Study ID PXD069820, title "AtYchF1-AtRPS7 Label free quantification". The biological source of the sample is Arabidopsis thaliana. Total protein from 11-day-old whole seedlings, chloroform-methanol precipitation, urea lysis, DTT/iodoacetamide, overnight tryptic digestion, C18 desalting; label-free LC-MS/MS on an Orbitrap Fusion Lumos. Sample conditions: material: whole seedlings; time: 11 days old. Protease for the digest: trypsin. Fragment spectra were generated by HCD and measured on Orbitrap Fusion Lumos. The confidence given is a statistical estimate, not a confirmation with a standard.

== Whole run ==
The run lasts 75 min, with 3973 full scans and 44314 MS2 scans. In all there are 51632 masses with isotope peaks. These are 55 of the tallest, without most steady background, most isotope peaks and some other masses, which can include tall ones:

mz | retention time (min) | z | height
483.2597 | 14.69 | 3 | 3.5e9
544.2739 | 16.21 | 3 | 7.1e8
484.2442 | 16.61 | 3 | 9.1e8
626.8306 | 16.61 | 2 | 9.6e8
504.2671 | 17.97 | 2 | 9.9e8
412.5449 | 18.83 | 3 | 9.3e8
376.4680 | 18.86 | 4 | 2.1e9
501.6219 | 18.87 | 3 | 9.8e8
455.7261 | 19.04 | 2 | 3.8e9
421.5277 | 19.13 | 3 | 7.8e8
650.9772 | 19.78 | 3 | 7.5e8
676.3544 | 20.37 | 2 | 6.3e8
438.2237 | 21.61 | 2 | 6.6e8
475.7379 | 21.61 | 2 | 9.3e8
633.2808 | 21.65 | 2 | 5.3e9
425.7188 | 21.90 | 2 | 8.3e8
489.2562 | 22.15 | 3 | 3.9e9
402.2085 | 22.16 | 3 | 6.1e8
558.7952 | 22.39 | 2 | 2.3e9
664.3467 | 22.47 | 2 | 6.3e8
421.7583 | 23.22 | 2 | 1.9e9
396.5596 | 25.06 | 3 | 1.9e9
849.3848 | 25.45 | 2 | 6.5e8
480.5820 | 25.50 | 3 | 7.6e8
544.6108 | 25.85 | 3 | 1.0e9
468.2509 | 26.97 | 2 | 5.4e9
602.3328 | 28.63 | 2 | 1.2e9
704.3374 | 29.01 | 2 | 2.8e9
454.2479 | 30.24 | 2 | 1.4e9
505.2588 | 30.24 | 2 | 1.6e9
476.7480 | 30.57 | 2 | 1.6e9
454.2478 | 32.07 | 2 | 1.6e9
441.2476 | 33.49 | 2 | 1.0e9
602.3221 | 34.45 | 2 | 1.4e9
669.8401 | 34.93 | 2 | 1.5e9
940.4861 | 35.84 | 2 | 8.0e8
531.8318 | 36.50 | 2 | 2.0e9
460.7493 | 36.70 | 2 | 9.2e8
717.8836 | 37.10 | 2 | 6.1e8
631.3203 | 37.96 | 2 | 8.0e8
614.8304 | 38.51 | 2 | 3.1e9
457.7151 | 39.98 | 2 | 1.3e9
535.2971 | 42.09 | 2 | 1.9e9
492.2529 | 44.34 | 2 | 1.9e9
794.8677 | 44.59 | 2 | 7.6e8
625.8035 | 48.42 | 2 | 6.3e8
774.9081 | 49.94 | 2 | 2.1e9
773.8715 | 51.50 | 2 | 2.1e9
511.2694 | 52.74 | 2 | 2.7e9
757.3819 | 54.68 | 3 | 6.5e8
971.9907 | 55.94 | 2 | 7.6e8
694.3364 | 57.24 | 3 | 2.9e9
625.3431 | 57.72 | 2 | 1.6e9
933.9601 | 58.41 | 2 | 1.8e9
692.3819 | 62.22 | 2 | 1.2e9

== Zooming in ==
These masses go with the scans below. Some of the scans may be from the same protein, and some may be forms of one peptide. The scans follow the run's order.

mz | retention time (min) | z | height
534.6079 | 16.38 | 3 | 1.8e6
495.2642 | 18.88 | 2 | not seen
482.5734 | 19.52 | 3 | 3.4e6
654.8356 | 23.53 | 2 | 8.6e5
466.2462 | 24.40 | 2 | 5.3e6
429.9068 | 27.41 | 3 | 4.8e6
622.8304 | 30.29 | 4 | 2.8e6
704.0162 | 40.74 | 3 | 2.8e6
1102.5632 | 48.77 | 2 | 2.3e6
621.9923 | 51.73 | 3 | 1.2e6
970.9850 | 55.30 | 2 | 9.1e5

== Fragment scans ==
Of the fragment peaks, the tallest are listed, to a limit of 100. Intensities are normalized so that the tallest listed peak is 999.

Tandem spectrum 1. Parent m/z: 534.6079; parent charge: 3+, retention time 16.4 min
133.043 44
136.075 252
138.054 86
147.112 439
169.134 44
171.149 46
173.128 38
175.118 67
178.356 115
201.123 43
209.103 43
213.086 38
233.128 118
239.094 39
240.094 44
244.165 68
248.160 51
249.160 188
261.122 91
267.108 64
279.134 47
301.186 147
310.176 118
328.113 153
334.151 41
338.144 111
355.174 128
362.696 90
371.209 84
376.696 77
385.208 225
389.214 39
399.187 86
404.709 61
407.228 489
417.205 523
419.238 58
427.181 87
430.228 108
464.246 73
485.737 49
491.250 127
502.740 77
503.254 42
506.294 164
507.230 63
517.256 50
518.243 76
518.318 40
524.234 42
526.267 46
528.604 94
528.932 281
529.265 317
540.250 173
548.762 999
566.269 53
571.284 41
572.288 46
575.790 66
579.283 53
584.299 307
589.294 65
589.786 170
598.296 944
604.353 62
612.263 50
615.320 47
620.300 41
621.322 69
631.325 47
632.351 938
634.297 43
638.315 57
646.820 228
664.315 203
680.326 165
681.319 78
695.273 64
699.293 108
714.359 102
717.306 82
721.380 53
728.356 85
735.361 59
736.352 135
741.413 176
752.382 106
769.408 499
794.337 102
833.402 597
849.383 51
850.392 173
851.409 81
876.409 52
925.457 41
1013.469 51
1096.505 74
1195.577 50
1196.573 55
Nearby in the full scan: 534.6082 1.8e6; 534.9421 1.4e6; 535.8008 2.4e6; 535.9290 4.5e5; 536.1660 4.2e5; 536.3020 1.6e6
Likeliest peptide: RVYVNHPDDVPYK
Est. probability: 99%
Protein: Imidazole glycerol phosphate synthase hisHF, chloroplastic (HISN4, Q9SZ30)
Peak annotations: 147.112 y1, 310.176 y2, 407.228 y3, 506.294 y4, 621.322 y5, 736.352 y6, 833.402 y7, 417.205 y7^2, 485.737 y8^2, 419.238 b3, 632.351 b5, 769.408 b6, 385.208 b6^2, 491.250 b8^2, 1096.505 b9, 548.762 b9^2, 1195.577 b10, 598.296 b10^2, 646.820 b11^2, 728.356 b12^2, 389.214 y3-H2O, 714.359 y12-H2O^2, 615.320 b5-NH3, 752.382 b6-NH3, 376.696 b6-NH3^2, 540.250 b9-NH3^2, 589.294 b10-H2O^2, 589.786 b10-NH3^2, 638.315 b11-NH3^2, 604.353 a5, 741.413 a6, 528.604 precursor-H2O^3, 528.932 precursor-NH3^3, 213.086 internal-PD, 233.128 internal-PY-CO, 261.122 internal-PY, 328.113 internal-PDD, 427.181 internal-PDDV, 524.234 internal-PDDVP, 136.075 imm Y, 529.265 precursor-NH3^3+i, 1196.573 b10+i

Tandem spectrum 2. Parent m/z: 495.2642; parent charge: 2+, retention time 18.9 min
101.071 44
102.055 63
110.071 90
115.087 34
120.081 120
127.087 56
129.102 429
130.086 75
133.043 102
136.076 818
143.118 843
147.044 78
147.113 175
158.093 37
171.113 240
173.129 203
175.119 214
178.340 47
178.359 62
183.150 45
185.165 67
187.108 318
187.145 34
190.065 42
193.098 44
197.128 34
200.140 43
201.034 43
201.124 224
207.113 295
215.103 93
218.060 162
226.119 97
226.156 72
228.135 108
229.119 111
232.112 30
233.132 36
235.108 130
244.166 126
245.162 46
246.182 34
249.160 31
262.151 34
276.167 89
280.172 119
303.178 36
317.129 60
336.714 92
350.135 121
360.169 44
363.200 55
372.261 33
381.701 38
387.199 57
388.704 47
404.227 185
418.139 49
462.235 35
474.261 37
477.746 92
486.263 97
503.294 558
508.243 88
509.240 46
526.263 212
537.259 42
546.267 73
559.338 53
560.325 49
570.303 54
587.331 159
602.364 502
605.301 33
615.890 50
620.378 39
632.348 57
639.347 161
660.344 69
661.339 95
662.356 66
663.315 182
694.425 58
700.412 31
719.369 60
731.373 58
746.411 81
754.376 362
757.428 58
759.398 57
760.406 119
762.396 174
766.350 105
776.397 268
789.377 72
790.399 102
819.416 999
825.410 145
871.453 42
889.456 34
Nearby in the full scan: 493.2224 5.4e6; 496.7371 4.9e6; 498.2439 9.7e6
Likeliest peptide: GIGC[+57.0215]VVQTR
Est. probability: 99%
Protein: Protein PLASTID MOVEMENT IMPAIRED 1 (PMI1, Q9C8E6)
Peak annotations: 175.119 y1, 276.167 y2, 404.227 y3, 503.294 y4, 602.364 y5, 762.396 y6, 381.701 y6^2, 819.416 y7, 171.113 b2, 228.135 b3, 158.093 y1-NH3, 387.199 y3-NH3, 143.118 a2, 200.140 a3, 486.263 precursor-H2O^2, 317.129 internal-GC[+57.0215]V, 101.071 imm Q, 133.043 imm C(cam)

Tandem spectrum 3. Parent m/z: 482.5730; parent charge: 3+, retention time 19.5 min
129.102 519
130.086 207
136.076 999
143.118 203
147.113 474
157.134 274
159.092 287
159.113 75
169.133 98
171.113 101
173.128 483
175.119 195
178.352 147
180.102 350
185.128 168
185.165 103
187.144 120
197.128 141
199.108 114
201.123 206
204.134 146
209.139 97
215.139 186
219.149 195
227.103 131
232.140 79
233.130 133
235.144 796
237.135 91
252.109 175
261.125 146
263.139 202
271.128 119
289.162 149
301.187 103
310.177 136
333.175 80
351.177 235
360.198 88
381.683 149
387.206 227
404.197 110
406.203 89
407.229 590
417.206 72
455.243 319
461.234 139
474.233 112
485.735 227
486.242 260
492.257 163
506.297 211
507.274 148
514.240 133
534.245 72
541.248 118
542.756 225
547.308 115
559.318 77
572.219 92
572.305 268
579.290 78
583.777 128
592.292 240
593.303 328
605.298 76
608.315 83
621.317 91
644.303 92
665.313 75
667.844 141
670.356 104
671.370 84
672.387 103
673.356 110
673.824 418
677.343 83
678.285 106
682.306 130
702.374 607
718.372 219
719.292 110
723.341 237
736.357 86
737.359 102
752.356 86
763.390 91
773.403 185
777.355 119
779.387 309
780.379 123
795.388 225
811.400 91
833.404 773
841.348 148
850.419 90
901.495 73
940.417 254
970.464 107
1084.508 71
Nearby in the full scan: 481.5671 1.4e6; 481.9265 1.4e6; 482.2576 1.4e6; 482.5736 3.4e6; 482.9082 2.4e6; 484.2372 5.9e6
Compared with scan 1, this peptide measures about 156.10 Da lighter. Shared peaks include that scan's y1, y2, y3, y4, y6, y7, y7^2 and y8^2. Moved by the same mass: that scan's b3 to 263.139 (b2 here), b9 to 940.417 (b8 here).
Likeliest peptide: VYVNHPDDVPYK
Est. probability: 99%
Protein: Imidazole glycerol phosphate synthase hisHF, chloroplastic (HISN4, Q9SZ30)
Peak annotations: 147.113 y1, 310.177 y2, 407.229 y3, 506.297 y4, 736.357 y6, 833.404 y7, 417.206 y7^2, 970.464 y8, 485.735 y8^2, 1084.508 y9, 542.756 y9^2, 592.292 y10^2, 673.824 y11^2, 263.139 b2, 940.417 b8, 129.102 y1-H2O, 130.086 y1-NH3, 534.245 y9-NH3^2, 583.777 y10-NH3^2, 665.313 y11-NH3^2, 404.197 b7-H2O^2, 235.144 a2, 351.177 internal-VNH, 514.240 internal-YVNH, 136.076 imm Y

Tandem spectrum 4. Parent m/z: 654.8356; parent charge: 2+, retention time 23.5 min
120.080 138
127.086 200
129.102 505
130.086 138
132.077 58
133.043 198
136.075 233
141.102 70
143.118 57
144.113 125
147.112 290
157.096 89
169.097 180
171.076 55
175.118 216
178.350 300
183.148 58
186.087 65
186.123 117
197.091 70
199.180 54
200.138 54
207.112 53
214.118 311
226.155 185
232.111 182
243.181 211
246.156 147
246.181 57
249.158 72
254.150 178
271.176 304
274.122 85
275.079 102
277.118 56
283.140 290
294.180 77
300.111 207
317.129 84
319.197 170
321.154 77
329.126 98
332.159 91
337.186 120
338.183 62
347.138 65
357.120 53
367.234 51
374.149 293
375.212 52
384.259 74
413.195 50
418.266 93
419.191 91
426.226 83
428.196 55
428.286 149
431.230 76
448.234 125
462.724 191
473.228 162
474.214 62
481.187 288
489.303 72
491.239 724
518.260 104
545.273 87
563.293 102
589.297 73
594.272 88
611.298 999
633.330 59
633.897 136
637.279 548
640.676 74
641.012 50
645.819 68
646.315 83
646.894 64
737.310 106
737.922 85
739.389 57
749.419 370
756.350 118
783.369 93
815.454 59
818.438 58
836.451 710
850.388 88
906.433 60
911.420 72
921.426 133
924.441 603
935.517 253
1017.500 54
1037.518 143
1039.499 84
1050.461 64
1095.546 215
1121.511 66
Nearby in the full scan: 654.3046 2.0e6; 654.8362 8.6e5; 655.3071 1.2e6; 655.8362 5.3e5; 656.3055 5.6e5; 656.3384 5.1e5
Likeliest peptide: VNC[+57.0215]VSPYAVATK
Est. probability: 99%
Protein: Xanthoxin dehydrogenase (ABA2, Q9C826)
Peak annotations: 147.112 y1, 319.197 y3, 418.266 y4, 489.303 y5, 749.419 y7, 375.212 y7^2, 836.451 y8, 935.517 y9, 1095.546 y10, 214.118 b2, 374.149 b3, 129.102 y1-H2O, 130.086 y1-NH3, 818.438 y8-H2O, 197.091 b2-NH3, 357.120 b3-NH3, 186.123 a2, 646.315 precursor-NH3^2, 329.126 internal-C[+57.0215]VS-H2O, 332.159 internal-PYA, 347.138 internal-C[+57.0215]VS, 419.191 internal-SPYA, 431.230 internal-PYAV, 133.043 imm C(cam), 136.075 imm Y

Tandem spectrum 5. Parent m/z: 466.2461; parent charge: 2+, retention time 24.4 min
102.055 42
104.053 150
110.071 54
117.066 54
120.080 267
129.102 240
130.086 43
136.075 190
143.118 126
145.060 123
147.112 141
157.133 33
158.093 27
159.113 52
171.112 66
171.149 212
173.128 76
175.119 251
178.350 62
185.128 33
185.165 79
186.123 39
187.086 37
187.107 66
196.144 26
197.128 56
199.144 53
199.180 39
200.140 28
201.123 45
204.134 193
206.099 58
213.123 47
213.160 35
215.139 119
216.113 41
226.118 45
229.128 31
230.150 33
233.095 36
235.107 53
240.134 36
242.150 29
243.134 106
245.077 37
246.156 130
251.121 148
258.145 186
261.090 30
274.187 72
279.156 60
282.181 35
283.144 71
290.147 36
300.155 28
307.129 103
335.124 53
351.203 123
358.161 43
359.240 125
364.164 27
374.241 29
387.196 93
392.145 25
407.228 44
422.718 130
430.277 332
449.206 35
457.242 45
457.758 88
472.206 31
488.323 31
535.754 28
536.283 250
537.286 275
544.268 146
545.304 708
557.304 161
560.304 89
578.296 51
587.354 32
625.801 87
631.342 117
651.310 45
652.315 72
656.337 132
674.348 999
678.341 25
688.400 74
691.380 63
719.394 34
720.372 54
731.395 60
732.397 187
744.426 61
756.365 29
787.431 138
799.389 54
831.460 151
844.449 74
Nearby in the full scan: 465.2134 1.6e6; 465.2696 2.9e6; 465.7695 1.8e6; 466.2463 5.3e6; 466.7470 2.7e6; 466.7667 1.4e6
Likeliest peptide: SGLEDAIAR
Est. probability: 99%
Protein: Carboxyvinyl-carboxyphosphonate phosphorylmutase, chloroplastic (At1g77060, O49290)
Peak annotations: 175.119 y1, 246.156 y2, 359.240 y3, 430.277 y4, 545.304 y5, 674.348 y6, 787.431 y7, 844.449 y8, 145.060 b2, 258.145 b3, 158.093 y1-NH3, 229.128 y2-NH3, 656.337 y6-H2O, 240.134 b3-H2O, 117.066 a2, 230.150 a3, 457.242 precursor-H2O^2, 300.155 internal-GLE, 358.161 internal-LED, 102.055 imm E

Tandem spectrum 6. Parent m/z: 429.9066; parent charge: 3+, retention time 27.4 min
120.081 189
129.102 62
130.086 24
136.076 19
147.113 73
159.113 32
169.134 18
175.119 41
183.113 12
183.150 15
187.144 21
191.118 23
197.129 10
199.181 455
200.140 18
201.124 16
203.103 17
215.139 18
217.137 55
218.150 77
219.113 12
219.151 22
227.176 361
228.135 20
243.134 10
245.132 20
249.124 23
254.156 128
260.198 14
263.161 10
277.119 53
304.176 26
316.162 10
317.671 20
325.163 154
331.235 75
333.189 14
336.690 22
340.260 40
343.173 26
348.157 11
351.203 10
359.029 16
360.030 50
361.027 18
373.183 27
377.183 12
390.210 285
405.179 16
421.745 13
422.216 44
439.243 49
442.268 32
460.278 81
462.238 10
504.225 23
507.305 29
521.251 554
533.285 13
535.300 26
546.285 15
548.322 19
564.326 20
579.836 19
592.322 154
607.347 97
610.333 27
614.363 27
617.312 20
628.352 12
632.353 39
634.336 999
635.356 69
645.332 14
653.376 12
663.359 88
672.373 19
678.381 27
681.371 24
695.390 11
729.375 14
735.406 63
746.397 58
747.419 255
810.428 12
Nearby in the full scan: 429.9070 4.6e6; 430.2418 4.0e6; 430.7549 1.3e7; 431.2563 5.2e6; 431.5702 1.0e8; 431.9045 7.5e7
Likeliest peptide: EGRPIGAFELAK
Est. probability: 99%
Protein: Imidazole glycerol phosphate synthase hisHF, chloroplastic (HISN4, Q9SZ30)
Peak annotations: 147.113 y1, 218.150 y2, 331.235 y3, 460.278 y4, 607.347 y5, 304.176 y5^2, 678.381 y6, 735.406 y7, 579.836 y11^2, 343.173 b3, 610.333 b6, 681.371 b7, 129.102 y1-H2O, 130.086 y1-NH3, 200.140 y2-H2O, 201.124 y2-NH3, 442.268 y4-H2O, 325.163 b3-H2O, 422.216 b4-H2O, 535.300 b5-H2O, 592.322 b6-H2O, 663.359 b7-H2O, 810.428 b8-H2O, 653.376 a7, 348.157 internal-AFE, 405.179 internal-GAFE, 120.081 imm F

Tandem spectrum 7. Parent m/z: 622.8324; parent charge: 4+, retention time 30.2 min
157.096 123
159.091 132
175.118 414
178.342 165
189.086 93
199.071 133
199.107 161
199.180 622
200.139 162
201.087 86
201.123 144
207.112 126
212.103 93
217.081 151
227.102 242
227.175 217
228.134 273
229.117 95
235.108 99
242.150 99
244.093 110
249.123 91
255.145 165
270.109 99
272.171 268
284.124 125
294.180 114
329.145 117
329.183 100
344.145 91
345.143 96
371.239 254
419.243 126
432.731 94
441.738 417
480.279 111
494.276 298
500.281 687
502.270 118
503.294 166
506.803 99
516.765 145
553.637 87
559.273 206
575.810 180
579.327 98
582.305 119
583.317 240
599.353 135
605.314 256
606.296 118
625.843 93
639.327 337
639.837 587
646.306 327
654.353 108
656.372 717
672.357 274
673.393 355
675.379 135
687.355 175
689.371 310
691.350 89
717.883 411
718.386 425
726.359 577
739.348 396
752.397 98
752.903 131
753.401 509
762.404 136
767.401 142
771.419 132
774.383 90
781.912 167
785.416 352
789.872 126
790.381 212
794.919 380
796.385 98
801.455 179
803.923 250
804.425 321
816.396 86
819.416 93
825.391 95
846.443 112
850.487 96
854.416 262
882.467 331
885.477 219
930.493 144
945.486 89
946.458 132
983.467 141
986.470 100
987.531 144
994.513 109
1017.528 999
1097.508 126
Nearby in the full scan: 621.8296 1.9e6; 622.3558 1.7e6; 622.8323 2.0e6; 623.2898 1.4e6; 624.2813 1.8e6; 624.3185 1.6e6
Likeliest peptide: LQQRPNLHYQVGATPEGVEVPR
Est. probability: 99%
Protein: 2-oxoglutarate (2OG) and Fe(II)-dependent oxygenase superfamily protein (C24_LOCUS24868, A0A5S9YC64)
Peak annotations: 175.118 y1, 272.171 y2, 371.239 y3, 500.281 y4, 599.353 y5, 656.372 y6, 785.416 y7, 882.467 y8, 441.738 y8^2, 242.150 b2, 850.487 b7, 494.276 b8^2, 575.810 b9^2, 639.837 b10^2, 689.371 b11^2, 717.883 b12^2, 753.401 b13^2, 803.923 b14^2, 945.486 b17^2, 255.145 y2-NH3, 767.401 y7-H2O, 432.731 y8-H2O^2, 794.919 b14-H2O^2, 228.134 internal-VGA, 284.124 internal-PEG, 329.183 internal-VGAT, 718.386 b12^2+i, 804.425 b14^2+i

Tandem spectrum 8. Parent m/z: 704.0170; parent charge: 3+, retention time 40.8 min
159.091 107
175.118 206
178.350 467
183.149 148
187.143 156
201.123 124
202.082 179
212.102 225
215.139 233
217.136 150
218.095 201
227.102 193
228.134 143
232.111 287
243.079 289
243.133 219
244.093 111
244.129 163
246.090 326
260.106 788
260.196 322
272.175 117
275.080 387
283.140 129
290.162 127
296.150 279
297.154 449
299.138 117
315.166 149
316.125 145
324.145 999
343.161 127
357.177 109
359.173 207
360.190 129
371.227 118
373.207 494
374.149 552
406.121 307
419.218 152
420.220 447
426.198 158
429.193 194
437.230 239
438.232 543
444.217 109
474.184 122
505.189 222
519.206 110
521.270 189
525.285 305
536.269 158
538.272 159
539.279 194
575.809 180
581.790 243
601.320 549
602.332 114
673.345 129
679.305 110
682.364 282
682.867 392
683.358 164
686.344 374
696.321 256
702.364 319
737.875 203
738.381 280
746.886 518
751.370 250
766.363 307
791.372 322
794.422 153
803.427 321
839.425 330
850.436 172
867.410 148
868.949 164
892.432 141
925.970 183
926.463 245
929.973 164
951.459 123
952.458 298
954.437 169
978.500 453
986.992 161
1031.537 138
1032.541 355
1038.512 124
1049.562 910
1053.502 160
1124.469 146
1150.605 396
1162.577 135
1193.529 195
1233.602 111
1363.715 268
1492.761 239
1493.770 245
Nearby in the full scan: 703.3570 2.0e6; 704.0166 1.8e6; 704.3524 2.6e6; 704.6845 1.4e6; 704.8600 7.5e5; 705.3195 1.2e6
Likeliest peptide: VC[+57.0215]NMIEGGVTPLHTPDELK
Est. probability: 99%
Protein: Carboxyvinyl-carboxyphosphonate phosphorylmutase, chloroplastic (At1g77060, O49290)
Peak annotations: 260.196 y2, 601.320 y5, 702.364 y6, 839.425 y7, 420.220 y7^2, 1049.562 y9, 525.285 y9^2, 1150.605 y10, 575.809 y10^2, 1363.715 y13, 682.364 y13^2, 1492.761 y14, 746.886 y14^2, 803.427 y15^2, 868.949 y16^2, 925.970 y17^2, 260.106 b2, 374.149 b3, 505.189 b4, 371.227 y3-H2O, 1032.541 y9-NH3, 737.875 y14-H2O^2, 794.422 y15-H2O^2, 696.321 b13-NH3^2, 232.111 a2, 244.093 internal-EGG, 315.166 internal-GGVT, 343.161 internal-EGGV, 357.177 internal-IEGG, 359.173 internal-NMI, 406.121 internal-C[+57.0215]NM, 519.206 internal-C[+57.0215]NMI, 682.867 y13^2+i, 738.381 y14-H2O^2+i, 1493.770 y14+i

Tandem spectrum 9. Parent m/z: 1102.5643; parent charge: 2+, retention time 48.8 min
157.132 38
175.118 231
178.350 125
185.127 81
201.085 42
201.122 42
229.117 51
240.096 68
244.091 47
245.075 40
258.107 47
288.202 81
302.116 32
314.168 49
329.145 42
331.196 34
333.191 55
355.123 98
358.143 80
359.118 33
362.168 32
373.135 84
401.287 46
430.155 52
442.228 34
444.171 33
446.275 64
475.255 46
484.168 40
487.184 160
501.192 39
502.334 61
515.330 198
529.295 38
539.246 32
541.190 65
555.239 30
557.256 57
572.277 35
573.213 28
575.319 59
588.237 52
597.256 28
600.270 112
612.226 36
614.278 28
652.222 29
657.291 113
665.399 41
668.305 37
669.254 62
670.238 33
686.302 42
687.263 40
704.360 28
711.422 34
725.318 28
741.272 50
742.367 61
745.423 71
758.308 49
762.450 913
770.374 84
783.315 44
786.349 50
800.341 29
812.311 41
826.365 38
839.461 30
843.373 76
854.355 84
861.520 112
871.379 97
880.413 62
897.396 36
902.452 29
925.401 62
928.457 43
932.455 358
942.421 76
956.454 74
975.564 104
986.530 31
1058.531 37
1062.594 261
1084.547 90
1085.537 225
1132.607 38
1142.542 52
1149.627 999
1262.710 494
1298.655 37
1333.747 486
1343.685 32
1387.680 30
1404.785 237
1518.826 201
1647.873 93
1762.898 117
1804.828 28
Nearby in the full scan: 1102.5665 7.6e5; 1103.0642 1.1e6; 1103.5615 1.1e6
Likeliest peptide: LAEQDENAAISSNVPYTIIR
Est. probability: 99%
Protein: NAD(P)-binding domain-containing protein (C24_LOCUS6187, A0A5S9WTS3)
Peak annotations: 175.118 y1, 288.202 y2, 401.287 y3, 502.334 y4, 665.399 y5, 762.450 y6, 861.520 y7, 975.564 y8, 1062.594 y9, 1149.627 y10, 575.319 y10^2, 1262.710 y11, 1333.747 y12, 1404.785 y13, 1518.826 y14, 1647.873 y15, 1762.898 y16, 185.127 b2, 314.168 b3, 442.228 b4, 557.256 b5, 686.302 b6, 800.341 b7, 871.379 b8, 942.421 b9, 1142.542 b11, 745.423 y6-NH3, 1132.607 y10-NH3, 539.246 b5-H2O, 783.315 b7-NH3, 854.355 b8-NH3, 157.132 a2, 201.085 internal-AE, 201.122 internal-IS, 240.096 internal-EQ-H2O, 244.091 internal-QD, 245.075 internal-DE, 258.107 internal-EQ, 329.145 internal-AEQ, 355.123 internal-EQD-H2O, 359.118 internal-DEN, 362.168 internal-PYT, 373.135 internal-EQD, 430.155 internal-DENA, 444.171 internal-AEQD, 475.255 internal-PYTI

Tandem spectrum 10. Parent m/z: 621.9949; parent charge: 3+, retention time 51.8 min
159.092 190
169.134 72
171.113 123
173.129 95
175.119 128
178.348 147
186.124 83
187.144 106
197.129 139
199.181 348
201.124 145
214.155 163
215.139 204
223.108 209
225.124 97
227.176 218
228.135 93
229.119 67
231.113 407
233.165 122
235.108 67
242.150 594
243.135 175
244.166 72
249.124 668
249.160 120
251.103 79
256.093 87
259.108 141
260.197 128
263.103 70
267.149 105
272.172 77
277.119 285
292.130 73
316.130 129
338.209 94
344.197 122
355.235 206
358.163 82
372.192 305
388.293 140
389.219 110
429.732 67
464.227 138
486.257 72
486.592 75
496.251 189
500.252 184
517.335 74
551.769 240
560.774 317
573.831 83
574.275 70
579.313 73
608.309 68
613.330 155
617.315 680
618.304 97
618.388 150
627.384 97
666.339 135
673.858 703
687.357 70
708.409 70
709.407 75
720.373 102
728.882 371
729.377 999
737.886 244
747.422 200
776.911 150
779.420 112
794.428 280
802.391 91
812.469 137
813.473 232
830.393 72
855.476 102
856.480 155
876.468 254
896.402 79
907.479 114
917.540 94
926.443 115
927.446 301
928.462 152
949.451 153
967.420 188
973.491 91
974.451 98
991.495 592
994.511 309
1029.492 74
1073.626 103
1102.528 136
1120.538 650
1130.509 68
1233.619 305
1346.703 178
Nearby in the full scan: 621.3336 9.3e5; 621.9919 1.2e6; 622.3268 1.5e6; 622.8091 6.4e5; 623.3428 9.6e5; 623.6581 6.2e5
Likeliest peptide: EFLQLLEDEETEKLK
Est. probability: 99%
Protein: Protein PLASTID MOVEMENT IMPAIRED 1 (PMI1, Q9C8E6)
Peak annotations: 260.197 y2, 388.293 y3, 517.335 y4, 618.388 y5, 747.422 y6, 876.468 y7, 991.495 y8, 496.251 y8^2, 1120.538 y9, 560.774 y9^2, 1233.619 y10, 617.315 y10^2, 1346.703 y11, 673.858 y11^2, 737.886 y12^2, 794.428 y13^2, 277.119 b2, 429.732 y7-H2O^2, 973.491 y8-H2O, 1102.528 y9-H2O, 551.769 y9-H2O^2, 608.309 y10-H2O^2, 728.882 y12-H2O^2, 729.377 y12-NH3^2, 259.108 b2-H2O, 372.192 b3-H2O, 500.252 b4-H2O, 613.330 b5-H2O, 249.124 a2, 199.181 internal-LL-CO, 214.155 internal-LQ-CO, 215.139 internal-LE-CO, 225.124 internal-LE-H2O, 227.176 internal-LL, 242.150 internal-LQ, 243.135 internal-LE, 355.235 internal-LQL, 358.163 internal-LED, 389.219 internal-FLQ

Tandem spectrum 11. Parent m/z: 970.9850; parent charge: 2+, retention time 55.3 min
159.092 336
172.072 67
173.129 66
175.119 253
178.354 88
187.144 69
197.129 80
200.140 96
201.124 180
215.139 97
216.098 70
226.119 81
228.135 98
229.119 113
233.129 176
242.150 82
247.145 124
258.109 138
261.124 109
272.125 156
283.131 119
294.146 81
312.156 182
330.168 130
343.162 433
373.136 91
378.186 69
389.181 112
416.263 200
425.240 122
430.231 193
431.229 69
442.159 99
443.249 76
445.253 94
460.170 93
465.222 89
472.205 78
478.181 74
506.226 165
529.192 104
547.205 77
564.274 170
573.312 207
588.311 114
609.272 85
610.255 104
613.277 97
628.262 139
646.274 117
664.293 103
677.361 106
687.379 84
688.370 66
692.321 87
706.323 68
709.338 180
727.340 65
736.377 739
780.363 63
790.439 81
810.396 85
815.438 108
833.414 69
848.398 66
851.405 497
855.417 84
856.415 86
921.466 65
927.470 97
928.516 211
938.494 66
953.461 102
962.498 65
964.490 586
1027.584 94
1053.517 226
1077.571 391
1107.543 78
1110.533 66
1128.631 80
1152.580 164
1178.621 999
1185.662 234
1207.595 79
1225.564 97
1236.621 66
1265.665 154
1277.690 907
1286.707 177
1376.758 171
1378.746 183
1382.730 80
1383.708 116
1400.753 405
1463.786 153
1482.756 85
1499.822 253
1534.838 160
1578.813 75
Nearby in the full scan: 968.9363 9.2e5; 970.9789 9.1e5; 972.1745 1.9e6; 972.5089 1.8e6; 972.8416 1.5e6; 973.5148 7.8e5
Likeliest peptide: SSTSDSVVTLLDYGAGNVR
Est. probability: 99%
Protein: Imidazole glycerol phosphate synthase hisHF, chloroplastic (HISN4, Q9SZ30)
Peak annotations: 175.119 y1, 445.253 y4, 573.312 y6, 736.377 y7, 851.405 y8, 964.490 y9, 1077.571 y10, 1178.621 y11, 1277.690 y12, 1376.758 y13, 1463.786 y14, 1578.813 y15, 927.470 y18^2, 478.181 b5, 258.109 b3-H2O, 460.170 b5-H2O, 547.205 b6-H2O, 646.274 b7-H2O, 443.249 internal-TLLD

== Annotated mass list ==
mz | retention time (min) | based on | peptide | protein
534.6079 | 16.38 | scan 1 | RVYVNHPDDVPYK | HISN4
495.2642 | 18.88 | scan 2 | GIGC[+57.0215]VVQTR | PMI1
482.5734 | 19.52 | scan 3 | VYVNHPDDVPYK | HISN4
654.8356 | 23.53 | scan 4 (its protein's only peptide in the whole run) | VNC[+57.0215]VSPYAVATK | ABA2 (rests on one peptide)
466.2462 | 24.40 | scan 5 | SGLEDAIAR | At1g77060
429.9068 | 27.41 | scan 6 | EGRPIGAFELAK | HISN4
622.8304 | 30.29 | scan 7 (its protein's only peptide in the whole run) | LQQRPNLHYQVGATPEGVEVPR | 2-oxoglutarate (2OG) and Fe(II)-dependent oxygenase superfamily protein (A0A5S9YC64) (rests on one peptide)
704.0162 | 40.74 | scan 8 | VC[+57.0215]NMIEGGVTPLHTPDELK | At1g77060
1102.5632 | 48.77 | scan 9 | LAEQDENAAISSNVPYTIIR | NAD(P)-binding domain-containing protein (A0A5S9WTS3)
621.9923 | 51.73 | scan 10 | EFLQLLEDEETEKLK | PMI1
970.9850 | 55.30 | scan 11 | SSTSDSVVTLLDYGAGNVR | HISN4

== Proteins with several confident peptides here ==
- Scans 1, 3, 6 and 11: 4 peptides of Imidazole glycerol phosphate synthase hisHF, chloroplastic (HISN4, Q9SZ30). These scans cover residues 57-75, 450-462 and 488-499 of its 592 residues.
- Scans 2 and 10: 2 peptides of Protein PLASTID MOVEMENT IMPAIRED 1 (PMI1, Q9C8E6). These scans cover residues 477-491 and 522-530 of its 843 residues.
- Scans 5 and 8: 2 peptides of Carboxyvinyl-carboxyphosphonate phosphorylmutase, chloroplastic (At1g77060, O49290). These scans cover residues 203-211 and 246-264 of its 339 residues.